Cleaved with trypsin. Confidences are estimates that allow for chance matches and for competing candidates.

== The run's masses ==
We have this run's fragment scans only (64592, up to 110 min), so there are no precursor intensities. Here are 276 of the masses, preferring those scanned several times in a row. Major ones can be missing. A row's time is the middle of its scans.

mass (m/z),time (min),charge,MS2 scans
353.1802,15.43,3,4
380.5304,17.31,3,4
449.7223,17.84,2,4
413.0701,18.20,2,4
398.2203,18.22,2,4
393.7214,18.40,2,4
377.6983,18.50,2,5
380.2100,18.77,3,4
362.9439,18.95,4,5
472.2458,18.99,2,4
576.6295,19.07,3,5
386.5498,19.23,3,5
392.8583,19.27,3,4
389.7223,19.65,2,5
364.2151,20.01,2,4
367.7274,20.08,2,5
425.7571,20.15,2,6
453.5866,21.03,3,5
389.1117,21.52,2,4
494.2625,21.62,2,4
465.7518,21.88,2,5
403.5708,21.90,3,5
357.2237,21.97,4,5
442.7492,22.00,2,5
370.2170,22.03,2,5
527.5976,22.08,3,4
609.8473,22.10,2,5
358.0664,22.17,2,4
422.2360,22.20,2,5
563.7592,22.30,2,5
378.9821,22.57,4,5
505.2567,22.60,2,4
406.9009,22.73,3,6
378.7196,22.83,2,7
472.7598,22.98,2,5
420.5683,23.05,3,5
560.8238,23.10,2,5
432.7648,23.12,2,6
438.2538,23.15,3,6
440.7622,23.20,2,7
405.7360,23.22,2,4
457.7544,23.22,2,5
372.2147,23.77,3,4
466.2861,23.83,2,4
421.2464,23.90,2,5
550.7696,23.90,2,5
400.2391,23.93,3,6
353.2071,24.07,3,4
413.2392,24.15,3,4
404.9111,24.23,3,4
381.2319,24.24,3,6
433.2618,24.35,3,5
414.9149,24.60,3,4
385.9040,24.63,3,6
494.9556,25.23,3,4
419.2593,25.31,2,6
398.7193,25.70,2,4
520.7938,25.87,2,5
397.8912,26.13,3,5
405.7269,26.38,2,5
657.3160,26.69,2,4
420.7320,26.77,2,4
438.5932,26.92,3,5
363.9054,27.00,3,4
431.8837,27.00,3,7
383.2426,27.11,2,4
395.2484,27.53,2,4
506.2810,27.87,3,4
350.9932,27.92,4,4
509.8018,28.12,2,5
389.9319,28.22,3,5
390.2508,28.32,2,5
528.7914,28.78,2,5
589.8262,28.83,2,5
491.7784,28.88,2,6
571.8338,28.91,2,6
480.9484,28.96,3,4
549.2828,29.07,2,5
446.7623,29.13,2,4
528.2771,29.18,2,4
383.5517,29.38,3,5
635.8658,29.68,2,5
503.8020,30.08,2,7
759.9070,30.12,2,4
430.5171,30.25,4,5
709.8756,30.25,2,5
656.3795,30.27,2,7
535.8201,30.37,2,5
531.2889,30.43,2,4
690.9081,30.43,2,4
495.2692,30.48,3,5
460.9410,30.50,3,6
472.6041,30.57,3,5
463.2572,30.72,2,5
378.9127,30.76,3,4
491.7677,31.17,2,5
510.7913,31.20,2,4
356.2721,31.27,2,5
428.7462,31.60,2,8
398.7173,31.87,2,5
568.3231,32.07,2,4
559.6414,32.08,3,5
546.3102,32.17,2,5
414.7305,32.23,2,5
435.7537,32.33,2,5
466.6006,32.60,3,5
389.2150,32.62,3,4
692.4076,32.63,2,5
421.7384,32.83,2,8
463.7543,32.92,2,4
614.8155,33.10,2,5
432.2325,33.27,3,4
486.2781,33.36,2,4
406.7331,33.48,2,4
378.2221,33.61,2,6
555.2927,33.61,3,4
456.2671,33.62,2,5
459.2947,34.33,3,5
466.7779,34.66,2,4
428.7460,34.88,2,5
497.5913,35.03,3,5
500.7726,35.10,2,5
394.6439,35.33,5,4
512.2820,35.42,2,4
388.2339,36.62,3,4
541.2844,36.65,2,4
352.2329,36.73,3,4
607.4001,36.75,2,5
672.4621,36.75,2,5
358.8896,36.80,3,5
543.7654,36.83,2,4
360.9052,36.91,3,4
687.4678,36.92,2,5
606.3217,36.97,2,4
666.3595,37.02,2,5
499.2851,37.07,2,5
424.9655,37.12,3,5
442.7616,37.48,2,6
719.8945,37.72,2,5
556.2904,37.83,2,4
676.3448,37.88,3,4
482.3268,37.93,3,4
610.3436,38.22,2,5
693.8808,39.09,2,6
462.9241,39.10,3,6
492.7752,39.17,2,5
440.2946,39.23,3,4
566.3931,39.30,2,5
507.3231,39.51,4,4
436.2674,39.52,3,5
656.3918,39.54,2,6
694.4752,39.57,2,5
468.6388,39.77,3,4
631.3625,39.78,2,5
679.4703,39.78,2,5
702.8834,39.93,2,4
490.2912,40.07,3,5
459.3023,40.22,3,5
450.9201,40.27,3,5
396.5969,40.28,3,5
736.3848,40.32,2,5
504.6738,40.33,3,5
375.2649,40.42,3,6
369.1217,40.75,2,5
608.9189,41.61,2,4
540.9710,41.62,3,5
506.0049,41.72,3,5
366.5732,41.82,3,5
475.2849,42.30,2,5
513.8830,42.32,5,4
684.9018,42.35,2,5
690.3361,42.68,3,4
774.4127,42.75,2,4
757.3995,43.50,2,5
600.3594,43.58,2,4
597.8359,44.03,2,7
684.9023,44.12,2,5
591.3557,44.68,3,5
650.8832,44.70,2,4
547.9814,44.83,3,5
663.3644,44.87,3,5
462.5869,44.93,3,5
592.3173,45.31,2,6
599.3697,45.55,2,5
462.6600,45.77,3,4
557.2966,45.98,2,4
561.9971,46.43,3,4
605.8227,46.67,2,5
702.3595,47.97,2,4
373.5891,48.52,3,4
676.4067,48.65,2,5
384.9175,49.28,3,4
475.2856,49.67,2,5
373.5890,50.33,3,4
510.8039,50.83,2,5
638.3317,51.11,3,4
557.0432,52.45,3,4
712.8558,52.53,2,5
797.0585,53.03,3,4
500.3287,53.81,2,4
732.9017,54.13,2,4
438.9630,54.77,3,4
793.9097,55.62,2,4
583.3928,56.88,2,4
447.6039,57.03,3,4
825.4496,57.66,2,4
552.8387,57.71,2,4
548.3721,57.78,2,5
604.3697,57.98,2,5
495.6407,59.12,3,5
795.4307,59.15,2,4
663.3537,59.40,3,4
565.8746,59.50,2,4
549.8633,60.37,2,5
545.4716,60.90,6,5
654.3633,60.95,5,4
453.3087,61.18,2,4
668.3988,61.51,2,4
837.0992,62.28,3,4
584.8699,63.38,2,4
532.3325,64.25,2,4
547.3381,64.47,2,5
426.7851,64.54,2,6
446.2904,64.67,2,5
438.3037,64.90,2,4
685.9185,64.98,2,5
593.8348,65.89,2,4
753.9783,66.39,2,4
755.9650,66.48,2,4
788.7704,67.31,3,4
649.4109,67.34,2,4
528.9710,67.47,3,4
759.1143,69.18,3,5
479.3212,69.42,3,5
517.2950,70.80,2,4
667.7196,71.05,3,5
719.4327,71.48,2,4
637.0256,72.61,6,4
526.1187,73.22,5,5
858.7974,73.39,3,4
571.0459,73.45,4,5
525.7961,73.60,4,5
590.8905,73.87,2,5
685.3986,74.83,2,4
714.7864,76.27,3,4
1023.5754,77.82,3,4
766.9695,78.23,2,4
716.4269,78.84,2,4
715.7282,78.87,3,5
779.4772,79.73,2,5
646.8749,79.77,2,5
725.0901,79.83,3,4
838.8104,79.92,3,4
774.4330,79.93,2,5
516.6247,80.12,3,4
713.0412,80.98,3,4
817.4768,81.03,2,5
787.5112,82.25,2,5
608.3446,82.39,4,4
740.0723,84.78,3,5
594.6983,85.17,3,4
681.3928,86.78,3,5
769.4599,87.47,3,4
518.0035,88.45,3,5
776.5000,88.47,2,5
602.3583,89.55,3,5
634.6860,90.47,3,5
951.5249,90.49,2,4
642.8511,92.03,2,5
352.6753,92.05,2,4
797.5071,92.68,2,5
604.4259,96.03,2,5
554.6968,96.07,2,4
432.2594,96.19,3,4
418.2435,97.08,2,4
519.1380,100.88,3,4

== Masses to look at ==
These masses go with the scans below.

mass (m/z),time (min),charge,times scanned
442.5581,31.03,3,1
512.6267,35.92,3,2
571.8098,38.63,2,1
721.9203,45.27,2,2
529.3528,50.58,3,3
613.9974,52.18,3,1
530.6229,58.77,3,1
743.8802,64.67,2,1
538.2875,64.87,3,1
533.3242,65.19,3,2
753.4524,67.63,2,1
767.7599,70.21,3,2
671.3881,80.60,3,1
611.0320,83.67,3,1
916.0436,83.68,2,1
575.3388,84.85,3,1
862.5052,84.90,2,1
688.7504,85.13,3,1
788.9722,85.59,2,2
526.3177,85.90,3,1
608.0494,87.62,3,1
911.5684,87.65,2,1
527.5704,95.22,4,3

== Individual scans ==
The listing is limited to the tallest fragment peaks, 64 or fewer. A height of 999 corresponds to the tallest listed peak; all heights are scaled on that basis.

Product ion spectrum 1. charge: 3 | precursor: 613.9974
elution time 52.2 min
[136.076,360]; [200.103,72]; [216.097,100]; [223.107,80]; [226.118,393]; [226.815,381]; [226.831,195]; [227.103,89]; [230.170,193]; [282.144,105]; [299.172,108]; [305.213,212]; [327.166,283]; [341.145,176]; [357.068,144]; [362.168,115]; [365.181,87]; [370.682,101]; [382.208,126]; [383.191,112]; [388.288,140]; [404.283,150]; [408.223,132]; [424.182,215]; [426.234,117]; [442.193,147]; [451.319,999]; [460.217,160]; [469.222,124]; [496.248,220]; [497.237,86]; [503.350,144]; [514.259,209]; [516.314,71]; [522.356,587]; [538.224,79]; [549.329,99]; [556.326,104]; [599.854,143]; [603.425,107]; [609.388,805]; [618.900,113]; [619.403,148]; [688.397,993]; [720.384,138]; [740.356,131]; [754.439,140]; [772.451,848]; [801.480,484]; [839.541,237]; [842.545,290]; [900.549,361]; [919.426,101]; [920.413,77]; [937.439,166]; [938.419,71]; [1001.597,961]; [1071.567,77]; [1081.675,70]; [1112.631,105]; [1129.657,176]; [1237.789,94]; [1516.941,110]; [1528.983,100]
Likeliest peptide: QAVTNPENTIYSAK(tmtpro)
How sure: confident, 99%
Alternatives: n/a
Interpreted peaks: 451.319: y1+; 522.356: y2+; 609.388: y3+; 772.451: y4+; 200.103: b2+; 299.172: b3+; 514.259: b5+; 740.356: b7+; 754.439: y4-H2O+; 282.144: b3-NH3+; 382.208: b4-H2O+; 383.191: b4-NH3+; 496.248: b5-H2O+; 497.237: b5-NH3+; 937.439: b9-H2O+; 938.419: b9-NH3+; 341.145: internal NPE; 442.193: internal TNPE; 136.076: imm Y; 305.213: tag ion

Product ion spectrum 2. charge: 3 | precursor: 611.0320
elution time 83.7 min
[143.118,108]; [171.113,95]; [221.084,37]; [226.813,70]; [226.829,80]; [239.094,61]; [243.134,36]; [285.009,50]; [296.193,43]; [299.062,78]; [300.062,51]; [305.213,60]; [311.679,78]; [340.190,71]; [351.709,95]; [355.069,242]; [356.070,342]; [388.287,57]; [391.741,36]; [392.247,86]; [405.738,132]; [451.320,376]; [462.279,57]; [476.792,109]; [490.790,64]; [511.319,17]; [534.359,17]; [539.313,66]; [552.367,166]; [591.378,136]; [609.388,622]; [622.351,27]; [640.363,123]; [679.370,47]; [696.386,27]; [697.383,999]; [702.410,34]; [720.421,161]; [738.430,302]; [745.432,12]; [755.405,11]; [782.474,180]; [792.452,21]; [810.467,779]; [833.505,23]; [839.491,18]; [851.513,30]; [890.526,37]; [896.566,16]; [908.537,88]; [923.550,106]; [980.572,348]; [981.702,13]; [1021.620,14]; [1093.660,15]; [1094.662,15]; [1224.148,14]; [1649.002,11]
Likeliest peptide: (tmtpro)-SFTGILGLEGTK(tmtpro)
How sure: confident, 99%
Alternatives: n/a
Interpreted peaks: 451.320: y1+; 552.367: y2+; 609.388: y3+; 738.430: y4+; 851.513: y5+; 908.537: y6+; 1021.620: y7+; 720.421: y11++; 392.247: b1+; 539.313: b2+; 640.363: b3+; 697.383: b4+; 810.467: b5+; 923.550: b6+; 980.572: b7+; 1093.660: b8+; 534.359: y2-H2O+; 591.378: y3-H2O+; 296.193: y3-H2O++; 833.505: y5-H2O+; 890.526: y6-H2O+; 622.351: b3-H2O+; 679.370: b4-H2O+; 792.452: b5-H2O+; 782.474: a5+; 143.118: internal GI-CO; 171.113: internal GI; 243.134: internal LE; 305.213: tag ion; 1094.662: b8+ iso1

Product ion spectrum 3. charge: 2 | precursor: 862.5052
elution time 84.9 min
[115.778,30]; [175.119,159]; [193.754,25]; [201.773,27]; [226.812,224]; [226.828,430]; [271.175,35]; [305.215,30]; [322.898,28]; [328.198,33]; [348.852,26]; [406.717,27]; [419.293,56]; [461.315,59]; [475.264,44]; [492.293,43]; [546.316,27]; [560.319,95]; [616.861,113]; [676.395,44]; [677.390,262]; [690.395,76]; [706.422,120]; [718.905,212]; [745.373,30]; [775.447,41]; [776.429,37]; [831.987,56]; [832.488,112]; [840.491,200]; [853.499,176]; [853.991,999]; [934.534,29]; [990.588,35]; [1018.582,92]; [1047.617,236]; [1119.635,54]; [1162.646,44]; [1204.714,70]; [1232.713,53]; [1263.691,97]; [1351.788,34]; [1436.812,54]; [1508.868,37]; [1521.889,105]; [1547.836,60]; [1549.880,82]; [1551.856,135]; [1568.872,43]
Likeliest peptide: (tmtpro)-RTDIVETLFGIR
How sure: confident, 99%
Alternatives: n/a
Interpreted peaks: 175.119: y1+; 492.293: y4+; 706.422: y6+; 934.534: y8+; 1047.617: y9+; 1162.646: y10+; 1263.691: y11+; 461.315: b1+; 677.390: b3+; 1018.582: b6+; 1119.635: b7+; 560.319: b7++; 1232.713: b8+; 616.861: b8++; 690.395: b9++; 1436.812: b10+; 718.905: b10++; 1549.880: b11+; 775.447: b11++; 271.175: y2-NH3+; 328.198: y3-NH3+; 475.264: y4-NH3+; 990.588: a6+; 1204.714: a8+; 1521.889: a11+; 853.499: p-H2O++; 853.991: p-NH3++; 305.215: tag ion

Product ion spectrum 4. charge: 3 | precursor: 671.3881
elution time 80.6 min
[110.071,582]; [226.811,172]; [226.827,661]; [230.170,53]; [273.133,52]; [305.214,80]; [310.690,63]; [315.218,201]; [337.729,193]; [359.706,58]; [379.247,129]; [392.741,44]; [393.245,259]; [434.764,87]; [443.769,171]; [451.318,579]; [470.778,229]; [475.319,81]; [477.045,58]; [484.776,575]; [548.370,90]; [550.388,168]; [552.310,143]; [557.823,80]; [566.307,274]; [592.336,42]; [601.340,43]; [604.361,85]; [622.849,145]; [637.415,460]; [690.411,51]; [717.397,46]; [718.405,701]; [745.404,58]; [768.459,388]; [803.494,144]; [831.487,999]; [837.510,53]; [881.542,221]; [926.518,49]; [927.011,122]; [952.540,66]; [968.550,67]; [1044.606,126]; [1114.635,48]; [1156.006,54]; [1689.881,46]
Likeliest peptide: (tmtpro)-GLENLHYLMSVK(tmtpro)
How sure: confident, 99%
Alternatives: n/a
Interpreted peaks: 451.318: y1+; 550.388: y2+; 637.415: y3+; 768.459: y4+; 881.542: y5+; 1044.606: y6+; 475.319: b2+; 604.361: b3+; 718.405: b4+; 831.487: b5+; 968.550: b6+; 484.776: b6++; 566.307: b7++; 622.849: b8++; 690.411: a4+; 803.494: a5+; 110.071: imm H; 305.214: tag ion

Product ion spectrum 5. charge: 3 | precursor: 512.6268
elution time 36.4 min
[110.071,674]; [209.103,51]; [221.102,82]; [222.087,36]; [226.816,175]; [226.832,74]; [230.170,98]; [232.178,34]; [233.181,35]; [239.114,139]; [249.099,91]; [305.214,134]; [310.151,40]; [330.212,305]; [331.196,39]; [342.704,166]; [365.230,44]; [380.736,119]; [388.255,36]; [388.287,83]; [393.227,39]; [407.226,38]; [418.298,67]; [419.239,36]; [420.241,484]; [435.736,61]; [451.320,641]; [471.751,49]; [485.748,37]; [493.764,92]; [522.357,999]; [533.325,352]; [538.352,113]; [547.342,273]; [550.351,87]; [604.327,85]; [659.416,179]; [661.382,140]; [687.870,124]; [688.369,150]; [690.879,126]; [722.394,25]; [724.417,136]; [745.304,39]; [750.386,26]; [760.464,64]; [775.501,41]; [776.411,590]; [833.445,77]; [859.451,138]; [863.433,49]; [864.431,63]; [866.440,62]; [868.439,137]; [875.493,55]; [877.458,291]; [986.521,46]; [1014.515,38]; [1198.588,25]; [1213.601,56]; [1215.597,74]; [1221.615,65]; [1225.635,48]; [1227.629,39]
Likeliest peptide: (tmtpro)-DIQDTHAK(tmtpro)
How sure: confident, 99%
Alternatives: n/a
Interpreted peaks: 451.320: y1+; 522.357: y2+; 659.416: y3+; 330.212: y3++; 760.464: y4+; 380.736: y4++; 875.493: y5+; 420.241: b1+; 533.325: b2+; 661.382: b3+; 776.411: b4+; 877.458: b5+; 1014.515: b6+; 986.521: y6-NH3+; 493.764: y6-NH3++; 859.451: b5-H2O+; 209.103: internal HA; 221.102: internal TH-H2O; 239.114: internal TH; 310.151: internal THA; 110.071: imm H; 305.214: tag ion

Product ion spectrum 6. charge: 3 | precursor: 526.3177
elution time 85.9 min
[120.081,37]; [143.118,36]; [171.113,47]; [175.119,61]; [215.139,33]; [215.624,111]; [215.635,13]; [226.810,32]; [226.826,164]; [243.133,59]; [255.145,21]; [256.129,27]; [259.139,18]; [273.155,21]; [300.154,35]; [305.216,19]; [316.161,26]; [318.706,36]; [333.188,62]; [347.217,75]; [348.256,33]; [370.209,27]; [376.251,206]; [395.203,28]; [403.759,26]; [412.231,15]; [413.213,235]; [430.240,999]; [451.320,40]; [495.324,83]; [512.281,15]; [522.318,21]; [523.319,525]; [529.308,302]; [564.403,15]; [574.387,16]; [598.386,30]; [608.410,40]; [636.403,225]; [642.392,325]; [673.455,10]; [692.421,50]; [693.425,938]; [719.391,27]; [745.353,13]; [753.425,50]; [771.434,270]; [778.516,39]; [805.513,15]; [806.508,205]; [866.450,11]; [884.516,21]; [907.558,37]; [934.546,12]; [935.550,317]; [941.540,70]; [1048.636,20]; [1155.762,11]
Likeliest peptide: (tmtpro)-AFIGLELVPGTR
How sure: confident, 99%
Alternatives: n/a
Interpreted peaks: 175.119: y1+; 333.188: y3+; 430.240: y4+; 215.624: y4++; 529.308: y5+; 642.392: y6+; 771.434: y7+; 884.516: y8+; 941.540: y9+; 376.251: b1+; 523.319: b2+; 636.403: b3+; 693.425: b4+; 806.508: b5+; 935.550: b6+; 1048.636: b7+; 259.139: y2-NH3+; 316.161: y3-NH3+; 412.231: y4-H2O+; 413.213: y4-NH3+; 512.281: y5-NH3+; 753.425: y7-H2O+; 348.256: a1+; 495.324: a2+; 608.410: a3+; 778.516: a5+; 907.558: a6+; 143.118: internal IG-CO; 171.113: internal IG; 215.139: internal LE-CO; 243.133: internal LE; 256.129: internal PGT; 300.154: internal GLE; 120.081: imm F; 305.216: tag ion

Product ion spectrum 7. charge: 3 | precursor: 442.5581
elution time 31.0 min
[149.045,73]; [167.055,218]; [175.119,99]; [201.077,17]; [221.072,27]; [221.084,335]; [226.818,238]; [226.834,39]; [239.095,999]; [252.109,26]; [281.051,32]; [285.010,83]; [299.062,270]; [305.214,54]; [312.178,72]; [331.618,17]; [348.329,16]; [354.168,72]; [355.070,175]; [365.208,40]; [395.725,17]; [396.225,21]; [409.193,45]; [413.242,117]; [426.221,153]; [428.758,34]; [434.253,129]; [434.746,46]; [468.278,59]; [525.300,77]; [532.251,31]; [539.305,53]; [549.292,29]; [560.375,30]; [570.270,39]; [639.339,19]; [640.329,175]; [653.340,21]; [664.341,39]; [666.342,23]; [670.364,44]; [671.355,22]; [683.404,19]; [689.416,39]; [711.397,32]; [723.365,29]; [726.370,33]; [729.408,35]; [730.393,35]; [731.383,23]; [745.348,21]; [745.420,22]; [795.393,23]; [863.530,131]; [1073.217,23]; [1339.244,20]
Likeliest peptide: (tmtpro)-YGDM(ox)INHR
How sure: confident, 99%
Alternatives: n/a
Interpreted peaks: 175.119: y1+; 312.178: y2+; 426.221: y3+; 539.305: y4+; 468.278: b1+; 525.300: b2+; 640.329: b3+; 409.193: y3-NH3+; 723.365: b4-CH4SO+; 305.214: tag ion

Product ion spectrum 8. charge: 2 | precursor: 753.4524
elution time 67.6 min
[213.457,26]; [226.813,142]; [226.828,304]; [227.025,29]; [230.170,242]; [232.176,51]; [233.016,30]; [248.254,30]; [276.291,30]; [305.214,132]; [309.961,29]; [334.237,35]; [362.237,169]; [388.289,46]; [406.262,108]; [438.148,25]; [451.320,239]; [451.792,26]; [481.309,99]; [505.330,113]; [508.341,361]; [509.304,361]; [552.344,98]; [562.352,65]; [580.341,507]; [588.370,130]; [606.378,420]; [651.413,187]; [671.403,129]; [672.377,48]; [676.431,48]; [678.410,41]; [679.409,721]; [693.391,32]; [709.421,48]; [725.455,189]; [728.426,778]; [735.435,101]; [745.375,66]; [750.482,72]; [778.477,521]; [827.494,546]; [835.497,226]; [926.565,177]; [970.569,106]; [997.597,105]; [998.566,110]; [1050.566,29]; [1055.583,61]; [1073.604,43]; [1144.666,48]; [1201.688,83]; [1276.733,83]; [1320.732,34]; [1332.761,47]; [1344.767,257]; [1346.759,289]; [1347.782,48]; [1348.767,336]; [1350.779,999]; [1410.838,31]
Likeliest peptide: (tmtpro)-GFAVVGYGK(tmtpro)
How sure: confident, 99%
Alternatives: n/a
Interpreted peaks: 451.320: y1+; 508.341: y2+; 671.403: y3+; 728.426: y4+; 827.494: y5+; 926.565: y6+; 997.597: y7+; 1144.666: y8+; 362.237: b1+; 509.304: b2+; 580.341: b3+; 679.409: b4+; 778.477: b5+; 835.497: b6+; 998.566: b7+; 1055.583: b8+; 334.237: a1+; 481.309: a2+; 552.344: a3+; 651.413: a4+; 750.482: a5+; 970.569: a7+; 305.214: tag ion

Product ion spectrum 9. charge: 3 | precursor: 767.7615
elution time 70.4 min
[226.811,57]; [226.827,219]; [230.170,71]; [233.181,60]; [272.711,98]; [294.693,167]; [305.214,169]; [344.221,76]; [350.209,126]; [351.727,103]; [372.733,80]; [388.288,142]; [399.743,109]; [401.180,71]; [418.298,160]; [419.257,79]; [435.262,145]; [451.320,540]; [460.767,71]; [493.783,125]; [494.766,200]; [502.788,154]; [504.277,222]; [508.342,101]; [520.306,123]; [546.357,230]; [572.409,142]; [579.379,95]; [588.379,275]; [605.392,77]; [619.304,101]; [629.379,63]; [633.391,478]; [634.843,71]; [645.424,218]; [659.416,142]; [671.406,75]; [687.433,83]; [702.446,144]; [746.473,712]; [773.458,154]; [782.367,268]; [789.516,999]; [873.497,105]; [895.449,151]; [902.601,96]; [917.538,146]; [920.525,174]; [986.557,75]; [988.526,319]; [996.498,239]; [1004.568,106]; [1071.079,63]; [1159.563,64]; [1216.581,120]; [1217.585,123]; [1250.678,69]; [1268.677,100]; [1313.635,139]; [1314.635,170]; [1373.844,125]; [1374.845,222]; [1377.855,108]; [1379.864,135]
Likeliest peptide: (tmtpro)-LQVGSQSYTIFNAHK(tmtpro)
How sure: probable, 90%
Alternatives: n/a
Interpreted peaks: 451.320: y1+; 588.379: y2+; 294.693: y2++; 659.416: y3+; 773.458: y4+; 920.525: y5+; 460.767: y5++; 418.298: b1+; 546.357: b2+; 645.424: b3+; 702.446: b4+; 917.538: b6+; 1004.568: b7+; 1268.677: b9+; 986.557: b7-H2O+; 1250.678: b9-H2O+; 305.214: tag ion

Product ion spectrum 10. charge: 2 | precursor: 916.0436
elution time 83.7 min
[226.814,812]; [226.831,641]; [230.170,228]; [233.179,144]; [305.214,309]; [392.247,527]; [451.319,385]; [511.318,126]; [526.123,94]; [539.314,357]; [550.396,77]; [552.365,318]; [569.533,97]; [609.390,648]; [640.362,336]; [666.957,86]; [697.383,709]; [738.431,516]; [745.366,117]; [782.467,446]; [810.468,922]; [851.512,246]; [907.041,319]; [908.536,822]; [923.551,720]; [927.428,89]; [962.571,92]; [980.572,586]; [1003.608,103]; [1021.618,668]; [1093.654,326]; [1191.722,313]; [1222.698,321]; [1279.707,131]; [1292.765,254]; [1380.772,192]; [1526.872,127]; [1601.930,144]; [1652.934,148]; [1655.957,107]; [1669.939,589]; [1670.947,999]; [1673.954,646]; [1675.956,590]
The same neutral mass as scan 2, in a different charge state and at about the same time. The peaks in common include that scan's b8+, y1+, y2+, y3+, y4+, y5+, y6+ and y7+.
Likeliest peptide: (tmtpro)-SFTGILGLEGTK(tmtpro)
How sure: confident, 99%
Alternatives: n/a
Interpreted peaks: 451.319: y1+; 552.365: y2+; 609.390: y3+; 738.431: y4+; 851.512: y5+; 908.536: y6+; 1021.618: y7+; 511.318: y7++; 1191.722: y9+; 1292.765: y10+; 392.247: b1+; 539.314: b2+; 640.362: b3+; 697.383: b4+; 810.468: b5+; 923.551: b6+; 980.572: b7+; 1093.654: b8+; 1222.698: b9+; 1380.772: b11+; 1003.608: y7-H2O+; 962.571: b7-H2O+; 782.467: a5+; 907.041: p-H2O++; 305.214: tag ion

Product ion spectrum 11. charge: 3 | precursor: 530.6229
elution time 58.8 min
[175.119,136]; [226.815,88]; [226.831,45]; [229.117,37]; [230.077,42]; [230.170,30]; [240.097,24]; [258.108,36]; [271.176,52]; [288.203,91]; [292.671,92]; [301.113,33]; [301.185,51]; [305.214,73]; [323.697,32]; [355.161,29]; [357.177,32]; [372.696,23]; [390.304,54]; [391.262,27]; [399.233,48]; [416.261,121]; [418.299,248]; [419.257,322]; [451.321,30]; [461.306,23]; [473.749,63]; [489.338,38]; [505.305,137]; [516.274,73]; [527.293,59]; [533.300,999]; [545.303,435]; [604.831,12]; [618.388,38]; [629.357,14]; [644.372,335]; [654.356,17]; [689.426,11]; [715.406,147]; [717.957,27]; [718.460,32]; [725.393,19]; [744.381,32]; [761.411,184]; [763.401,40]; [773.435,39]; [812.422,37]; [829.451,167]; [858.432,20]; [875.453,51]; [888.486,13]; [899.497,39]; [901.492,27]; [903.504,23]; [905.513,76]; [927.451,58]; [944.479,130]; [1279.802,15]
Likeliest peptide: (tmtpro)-NNLDNAVEQLR
How sure: confident, 99%
Alternatives: n/a
Interpreted peaks: 175.119: y1+; 288.203: y2+; 416.261: y3+; 545.303: y4+; 644.372: y5+; 715.406: y6+; 829.451: y7+; 944.479: y8+; 419.257: b1+; 533.300: b2+; 761.411: b4+; 875.453: b5+; 271.176: y2-NH3+; 399.233: y3-NH3+; 527.293: y4-H2O+; 812.422: y7-NH3+; 927.451: y8-NH3+; 516.274: b2-NH3+; 629.357: b3-NH3+; 744.381: b4-NH3+; 858.432: b5-NH3+; 391.262: a1+; 505.305: a2+; 618.388: a3+; 229.117: internal LD; 230.077: internal DN; 240.097: internal EQ-H2O; 258.108: internal EQ; 301.113: internal DNA; 357.177: internal VEQ; 305.214: tag ion

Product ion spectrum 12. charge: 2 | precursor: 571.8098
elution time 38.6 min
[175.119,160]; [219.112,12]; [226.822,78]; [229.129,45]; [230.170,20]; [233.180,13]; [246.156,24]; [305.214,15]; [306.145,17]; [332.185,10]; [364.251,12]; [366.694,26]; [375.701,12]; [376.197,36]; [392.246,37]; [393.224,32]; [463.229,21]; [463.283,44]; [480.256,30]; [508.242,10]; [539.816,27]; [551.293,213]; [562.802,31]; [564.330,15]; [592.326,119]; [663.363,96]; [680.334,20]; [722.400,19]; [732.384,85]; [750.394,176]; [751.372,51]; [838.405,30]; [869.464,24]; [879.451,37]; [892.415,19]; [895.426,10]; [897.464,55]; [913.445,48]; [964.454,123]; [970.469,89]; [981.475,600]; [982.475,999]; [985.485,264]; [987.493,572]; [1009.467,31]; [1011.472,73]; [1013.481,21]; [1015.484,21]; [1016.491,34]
Likeliest peptide: (tmtpro)-SAEASFAR
How sure: confident, 99%
Alternatives: n/a
Interpreted peaks: 175.119: y1+; 246.156: y2+; 393.224: y3+; 480.256: y4+; 551.293: y5+; 680.334: y6+; 751.372: y7+; 392.246: b1+; 463.283: b2+; 592.326: b3+; 663.363: b4+; 750.394: b5+; 897.464: b6+; 229.129: y2-NH3+; 463.229: y4-NH3+; 732.384: b5-H2O+; 879.451: b6-H2O+; 364.251: a1+; 564.330: a3+; 722.400: a5+; 869.464: a6+; 562.802: p-H2O++; 306.145: internal ASF; 305.214: tag ion

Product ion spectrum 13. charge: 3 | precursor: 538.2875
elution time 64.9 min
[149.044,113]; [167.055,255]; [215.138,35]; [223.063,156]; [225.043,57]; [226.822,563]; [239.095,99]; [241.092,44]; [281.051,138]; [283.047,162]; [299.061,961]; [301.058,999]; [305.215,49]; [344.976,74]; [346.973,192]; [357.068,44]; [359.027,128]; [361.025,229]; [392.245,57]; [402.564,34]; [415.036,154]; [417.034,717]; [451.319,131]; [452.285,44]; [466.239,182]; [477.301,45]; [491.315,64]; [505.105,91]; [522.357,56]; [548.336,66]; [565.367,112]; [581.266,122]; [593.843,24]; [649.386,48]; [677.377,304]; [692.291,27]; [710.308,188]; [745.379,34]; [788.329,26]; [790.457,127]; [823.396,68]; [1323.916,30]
Likeliest peptide: (tmtpro)-SVGELLEN(deam)QYR
How sure: confident, 98%
Alternatives: n/a
Interpreted peaks: 466.239: y3+; 581.266: y4+; 710.308: y5+; 823.396: y6+; 392.245: b1+; 491.315: b2+; 548.336: b3+; 677.377: b4+; 790.457: b5+; 692.291: y5-H2O+; 649.386: a4+; 305.215: tag ion

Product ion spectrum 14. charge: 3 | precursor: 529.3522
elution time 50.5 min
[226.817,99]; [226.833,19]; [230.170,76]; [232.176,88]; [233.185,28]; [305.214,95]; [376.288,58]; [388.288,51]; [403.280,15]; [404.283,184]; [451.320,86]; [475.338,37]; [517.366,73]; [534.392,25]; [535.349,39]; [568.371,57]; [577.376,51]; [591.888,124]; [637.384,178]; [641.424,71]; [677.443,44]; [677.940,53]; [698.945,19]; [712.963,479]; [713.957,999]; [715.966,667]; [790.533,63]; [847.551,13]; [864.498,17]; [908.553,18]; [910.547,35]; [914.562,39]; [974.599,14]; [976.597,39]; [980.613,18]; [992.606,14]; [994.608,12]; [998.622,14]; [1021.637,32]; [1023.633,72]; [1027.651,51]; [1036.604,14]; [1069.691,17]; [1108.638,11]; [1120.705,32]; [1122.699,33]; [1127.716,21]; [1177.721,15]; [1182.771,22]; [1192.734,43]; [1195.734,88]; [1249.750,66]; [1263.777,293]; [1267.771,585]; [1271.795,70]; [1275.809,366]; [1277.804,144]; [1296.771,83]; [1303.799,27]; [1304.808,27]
Likeliest peptide: unassigned

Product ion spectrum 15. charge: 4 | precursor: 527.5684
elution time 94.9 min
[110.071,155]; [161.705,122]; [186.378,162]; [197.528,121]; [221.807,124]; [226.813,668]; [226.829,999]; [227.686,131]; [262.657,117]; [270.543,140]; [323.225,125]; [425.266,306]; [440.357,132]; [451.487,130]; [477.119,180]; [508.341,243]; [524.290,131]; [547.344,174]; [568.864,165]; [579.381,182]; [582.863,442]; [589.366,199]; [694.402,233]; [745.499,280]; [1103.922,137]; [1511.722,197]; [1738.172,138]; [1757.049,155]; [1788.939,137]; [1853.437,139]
Likeliest peptide: unknown

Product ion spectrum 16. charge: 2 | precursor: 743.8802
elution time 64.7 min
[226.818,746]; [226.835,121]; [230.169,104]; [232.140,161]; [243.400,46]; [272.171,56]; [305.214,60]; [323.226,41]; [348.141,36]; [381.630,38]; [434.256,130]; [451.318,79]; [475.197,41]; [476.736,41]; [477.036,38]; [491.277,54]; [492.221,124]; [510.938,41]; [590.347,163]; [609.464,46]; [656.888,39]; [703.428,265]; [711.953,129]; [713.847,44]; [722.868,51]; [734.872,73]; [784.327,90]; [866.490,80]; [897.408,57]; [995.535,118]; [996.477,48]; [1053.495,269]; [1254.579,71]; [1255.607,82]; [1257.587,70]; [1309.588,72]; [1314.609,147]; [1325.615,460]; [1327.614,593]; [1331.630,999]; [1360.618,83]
Likeliest peptide: (tmtpro)-EGVLYEMEGR
How sure: confident, 99%
Alternatives: n/a
Interpreted peaks: 232.140: y2+; 492.221: y4+; 784.327: y6+; 897.408: y7+; 996.477: y8+; 1053.495: y9+; 434.256: b1+; 491.277: b2+; 590.347: b3+; 703.428: b4+; 866.490: b5+; 995.535: b6+; 1255.607: b8+; 475.197: y4-NH3+; 734.872: p-H2O++; 305.214: tag ion

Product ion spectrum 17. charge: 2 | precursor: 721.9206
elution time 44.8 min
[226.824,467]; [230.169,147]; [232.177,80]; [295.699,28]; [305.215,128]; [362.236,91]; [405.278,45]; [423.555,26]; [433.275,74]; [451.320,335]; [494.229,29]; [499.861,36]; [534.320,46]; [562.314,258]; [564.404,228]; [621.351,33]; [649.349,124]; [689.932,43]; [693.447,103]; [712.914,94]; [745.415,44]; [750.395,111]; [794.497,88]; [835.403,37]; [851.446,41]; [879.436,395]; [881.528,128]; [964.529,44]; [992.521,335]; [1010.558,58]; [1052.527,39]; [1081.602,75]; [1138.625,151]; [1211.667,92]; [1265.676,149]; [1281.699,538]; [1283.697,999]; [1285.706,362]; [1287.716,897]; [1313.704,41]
Likeliest peptide: (tmtpro)-GAESTELK(tmtpro)
How sure: confident, 99%
Alternatives: n/a
Interpreted peaks: 451.320: y1+; 564.404: y2+; 693.447: y3+; 794.497: y4+; 881.528: y5+; 1010.558: y6+; 1081.602: y7+; 362.236: b1+; 433.275: b2+; 562.314: b3+; 649.349: b4+; 750.395: b5+; 879.436: b6+; 992.521: b7+; 405.278: a2+; 534.320: a3+; 621.351: a4+; 851.446: a6+; 964.529: a7+; 712.914: p-H2O++; 305.215: tag ion

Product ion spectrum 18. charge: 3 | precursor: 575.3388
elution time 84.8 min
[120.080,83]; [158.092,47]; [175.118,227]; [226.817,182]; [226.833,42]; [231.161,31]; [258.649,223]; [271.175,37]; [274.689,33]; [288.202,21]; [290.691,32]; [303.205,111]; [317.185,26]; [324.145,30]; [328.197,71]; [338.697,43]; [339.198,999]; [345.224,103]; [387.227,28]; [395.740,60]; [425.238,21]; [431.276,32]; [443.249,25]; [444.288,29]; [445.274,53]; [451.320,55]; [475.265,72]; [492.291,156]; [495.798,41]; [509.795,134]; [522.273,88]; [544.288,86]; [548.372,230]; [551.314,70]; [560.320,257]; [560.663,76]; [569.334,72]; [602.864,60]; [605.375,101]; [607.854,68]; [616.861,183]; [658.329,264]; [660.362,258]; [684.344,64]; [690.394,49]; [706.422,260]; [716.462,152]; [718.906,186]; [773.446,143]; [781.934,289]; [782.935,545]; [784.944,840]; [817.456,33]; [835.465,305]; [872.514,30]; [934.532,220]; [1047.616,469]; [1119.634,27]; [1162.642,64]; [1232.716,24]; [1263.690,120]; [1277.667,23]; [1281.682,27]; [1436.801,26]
Same neutral mass as scan 3, at another charge and at about the same time. Shared peaks include that scan's b10++, y1+, y4+, y6+, y8+, y9+, y10+ and y11+.
Likeliest peptide: (tmtpro)-RTDIVETLFGIR
How sure: confident, 99%
Alternatives: n/a
Interpreted peaks: 175.118: y1+; 288.202: y2+; 345.224: y3+; 492.291: y4+; 605.375: y5+; 706.422: y6+; 835.465: y7+; 934.532: y8+; 1047.616: y9+; 1162.642: y10+; 1263.690: y11+; 231.161: b1++; 339.198: b3++; 395.740: b4++; 445.274: b5++; 509.795: b6++; 1119.634: b7+; 560.320: b7++; 1232.716: b8+; 616.861: b8++; 690.394: b9++; 1436.801: b10+; 718.906: b10++; 158.092: y1-NH3+; 271.175: y2-NH3+; 328.197: y3-NH3+; 475.265: y4-NH3+; 817.456: y7-H2O+; 660.362: b3-NH3+; 773.446: b4-NH3+; 387.227: b4-NH3++; 872.514: b5-NH3+; 551.314: b7-H2O++; 607.854: b8-H2O++; 569.334: p-H2O+++; 443.249: internal IVET; 120.080: imm F

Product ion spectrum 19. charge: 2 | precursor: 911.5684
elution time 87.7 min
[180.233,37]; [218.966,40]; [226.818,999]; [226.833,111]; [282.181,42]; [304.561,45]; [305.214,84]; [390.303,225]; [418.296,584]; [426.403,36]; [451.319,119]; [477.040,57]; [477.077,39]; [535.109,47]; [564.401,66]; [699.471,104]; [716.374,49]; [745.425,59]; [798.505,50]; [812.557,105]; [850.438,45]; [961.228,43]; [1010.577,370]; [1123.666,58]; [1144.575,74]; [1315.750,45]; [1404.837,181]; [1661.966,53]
Likeliest peptide: (tmtpro)-IPALIPDAYIK(tmtpro)
How sure: confident, 99%
Alternatives: n/a
Interpreted peaks: 451.319: y1+; 564.401: y2+; 798.505: y4+; 1010.577: y6+; 1123.666: y7+; 1404.837: y10+; 418.296: b1+; 699.471: b4+; 812.557: b5+; 390.303: a1+; 282.181: internal PAL; 305.214: tag ion

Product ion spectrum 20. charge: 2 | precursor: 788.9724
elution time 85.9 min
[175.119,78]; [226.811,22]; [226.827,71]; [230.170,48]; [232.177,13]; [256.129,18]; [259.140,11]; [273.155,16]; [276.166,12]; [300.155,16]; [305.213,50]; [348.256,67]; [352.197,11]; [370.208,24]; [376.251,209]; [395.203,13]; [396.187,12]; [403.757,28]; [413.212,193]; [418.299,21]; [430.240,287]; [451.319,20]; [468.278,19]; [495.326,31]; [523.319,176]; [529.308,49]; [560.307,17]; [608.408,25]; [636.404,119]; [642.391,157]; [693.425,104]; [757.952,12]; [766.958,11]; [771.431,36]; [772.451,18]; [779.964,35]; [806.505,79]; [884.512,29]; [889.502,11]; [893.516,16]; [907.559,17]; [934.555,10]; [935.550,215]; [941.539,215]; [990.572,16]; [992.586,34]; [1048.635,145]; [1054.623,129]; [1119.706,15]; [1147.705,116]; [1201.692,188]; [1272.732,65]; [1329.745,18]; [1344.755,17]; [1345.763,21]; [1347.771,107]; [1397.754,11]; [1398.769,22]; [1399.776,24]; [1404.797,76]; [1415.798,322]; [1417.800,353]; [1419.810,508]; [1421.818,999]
The same neutral mass as scan 6, in a different charge state and at about the same time. The peaks in common include scan 6's b7+, y1+, y4+, y5+, y6+, y7+, y8+ and y9+.
Likeliest peptide: (tmtpro)-AFIGLELVPGTR
How sure: confident, 99%
Alternatives: n/a
Interpreted peaks: 175.119: y1+; 276.166: y2+; 430.240: y4+; 529.308: y5+; 642.391: y6+; 771.431: y7+; 884.512: y8+; 941.539: y9+; 1054.623: y10+; 1201.692: y11+; 376.251: b1+; 523.319: b2+; 636.404: b3+; 693.425: b4+; 806.505: b5+; 935.550: b6+; 1048.635: b7+; 1147.705: b8+; 259.140: y2-NH3+; 413.212: y4-NH3+; 348.256: a1+; 495.326: a2+; 608.408: a3+; 907.559: a6+; 1119.706: a8+; 779.964: p-H2O++; 256.129: internal PGT; 300.155: internal GLE; 305.213: tag ion

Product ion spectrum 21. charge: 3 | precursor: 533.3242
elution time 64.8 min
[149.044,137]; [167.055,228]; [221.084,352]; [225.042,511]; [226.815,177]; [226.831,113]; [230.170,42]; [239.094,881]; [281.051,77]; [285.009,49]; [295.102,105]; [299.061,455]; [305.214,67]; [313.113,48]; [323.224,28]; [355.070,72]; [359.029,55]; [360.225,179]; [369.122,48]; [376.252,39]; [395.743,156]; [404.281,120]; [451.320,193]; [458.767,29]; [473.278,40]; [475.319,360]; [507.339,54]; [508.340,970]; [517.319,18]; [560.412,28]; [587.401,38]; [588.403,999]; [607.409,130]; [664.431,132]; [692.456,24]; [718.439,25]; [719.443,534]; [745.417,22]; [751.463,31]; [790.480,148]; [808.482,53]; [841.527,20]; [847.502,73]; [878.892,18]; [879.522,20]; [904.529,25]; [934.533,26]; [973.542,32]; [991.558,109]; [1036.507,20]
Likeliest peptide: (tmtpro)-VAIMAGSGVGK(tmtpro)
How sure: confident, 99%
Alternatives: n/a
Interpreted peaks: 451.320: y1+; 508.340: y2+; 607.409: y3+; 664.431: y4+; 751.463: y5+; 808.482: y6+; 879.522: y7+; 404.281: b1+; 475.319: b2+; 588.403: b3+; 719.443: b4+; 790.480: b5+; 847.502: b6+; 934.533: b7+; 991.558: b8+; 395.743: y6-H2O++; 973.542: b8-H2O+; 560.412: a3+; 305.214: tag ion

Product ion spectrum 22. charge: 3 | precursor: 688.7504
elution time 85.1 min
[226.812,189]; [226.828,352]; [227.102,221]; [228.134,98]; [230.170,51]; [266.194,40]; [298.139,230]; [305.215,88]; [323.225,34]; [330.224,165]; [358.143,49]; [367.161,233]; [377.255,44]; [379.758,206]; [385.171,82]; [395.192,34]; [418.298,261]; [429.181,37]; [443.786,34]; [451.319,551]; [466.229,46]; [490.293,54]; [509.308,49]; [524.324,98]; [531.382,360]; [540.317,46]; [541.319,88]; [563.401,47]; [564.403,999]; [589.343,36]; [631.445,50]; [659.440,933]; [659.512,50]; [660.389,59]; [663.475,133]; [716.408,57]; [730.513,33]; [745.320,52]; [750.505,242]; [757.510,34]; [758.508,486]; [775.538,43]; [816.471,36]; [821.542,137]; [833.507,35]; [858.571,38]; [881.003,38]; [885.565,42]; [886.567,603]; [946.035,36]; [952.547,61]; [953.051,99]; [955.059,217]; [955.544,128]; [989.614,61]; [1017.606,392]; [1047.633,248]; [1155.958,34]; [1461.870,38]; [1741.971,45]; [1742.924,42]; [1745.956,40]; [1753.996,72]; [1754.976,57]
Likeliest peptide: (tmtpro)-LLQVQMPEASVLK(tmtpro)
How sure: confident, 99%
Alternatives: n/a
Interpreted peaks: 451.319: y1+; 564.403: y2+; 663.475: y3+; 750.505: y4+; 821.542: y5+; 1047.633: y7+; 524.324: y7++; 418.298: b1+; 531.382: b2+; 659.440: b3+; 758.508: b4+; 886.567: b5+; 1017.606: b6+; 631.445: a3+; 730.513: a4+; 858.571: a5+; 989.614: a6+; 227.102: internal PE; 228.134: internal QV; 298.139: internal PEA; 358.143: internal MPE; 385.171: internal PEAS; 429.181: internal MPEA; 305.215: tag ion

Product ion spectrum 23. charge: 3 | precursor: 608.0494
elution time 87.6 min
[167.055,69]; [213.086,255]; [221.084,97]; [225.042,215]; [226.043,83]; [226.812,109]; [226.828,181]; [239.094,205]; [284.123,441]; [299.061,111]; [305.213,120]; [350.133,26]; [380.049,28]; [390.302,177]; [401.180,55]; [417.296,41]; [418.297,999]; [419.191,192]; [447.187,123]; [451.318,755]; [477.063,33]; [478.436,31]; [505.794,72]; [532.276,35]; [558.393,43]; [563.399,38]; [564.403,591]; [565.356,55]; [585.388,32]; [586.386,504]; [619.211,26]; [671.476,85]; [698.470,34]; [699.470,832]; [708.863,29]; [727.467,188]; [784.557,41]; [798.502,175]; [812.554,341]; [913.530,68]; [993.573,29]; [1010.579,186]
The same neutral mass as scan 19, in a different charge state and at about the same time. Shared peaks include that scan's b1+, b4+, b5+, y1+, y2+, y4+ and y6+.
Likeliest peptide: (tmtpro)-IPALIPDAYIK(tmtpro)
How sure: confident, 99%
Alternatives: n/a
Interpreted peaks: 451.318: y1+; 564.403: y2+; 727.467: y3+; 798.502: y4+; 913.530: y5+; 1010.579: y6+; 505.794: y6++; 418.297: b1+; 586.386: b3+; 699.470: b4+; 812.554: b5+; 390.302: a1+; 558.393: a3+; 671.476: a4+; 784.557: a5+; 213.086: internal PD; 284.123: internal PDA; 350.133: internal DAY; 447.187: internal PDAY; 305.213: tag ion

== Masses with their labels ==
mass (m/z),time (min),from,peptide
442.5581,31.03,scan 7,(tmtpro)-YGDM(ox)INHR
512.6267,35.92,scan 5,(tmtpro)-DIQDTHAK(tmtpro)
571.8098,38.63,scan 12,(tmtpro)-SAEASFAR
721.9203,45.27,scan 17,(tmtpro)-GAESTELK(tmtpro)
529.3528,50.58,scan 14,unknown
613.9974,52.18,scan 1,QAVTNPENTIYSAK(tmtpro)
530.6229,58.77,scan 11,(tmtpro)-NNLDNAVEQLR
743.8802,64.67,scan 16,(tmtpro)-EGVLYEMEGR
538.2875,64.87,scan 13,(tmtpro)-SVGELLEN(deam)QYR
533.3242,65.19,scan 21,(tmtpro)-VAIMAGSGVGK(tmtpro)
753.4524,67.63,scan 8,(tmtpro)-GFAVVGYGK(tmtpro)
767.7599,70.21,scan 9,(tmtpro)-LQVGSQSYTIFNAHK(tmtpro)
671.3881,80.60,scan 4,(tmtpro)-GLENLHYLMSVK(tmtpro)
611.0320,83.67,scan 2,(tmtpro)-SFTGILGLEGTK(tmtpro)
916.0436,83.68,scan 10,(tmtpro)-SFTGILGLEGTK(tmtpro)
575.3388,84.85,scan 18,(tmtpro)-RTDIVETLFGIR
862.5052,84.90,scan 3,(tmtpro)-RTDIVETLFGIR
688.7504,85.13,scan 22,(tmtpro)-LLQVQMPEASVLK(tmtpro)
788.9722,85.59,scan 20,(tmtpro)-AFIGLELVPGTR
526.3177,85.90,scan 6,(tmtpro)-AFIGLELVPGTR
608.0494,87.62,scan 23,(tmtpro)-IPALIPDAYIK(tmtpro)
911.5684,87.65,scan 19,(tmtpro)-IPALIPDAYIK(tmtpro)
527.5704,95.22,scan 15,unknown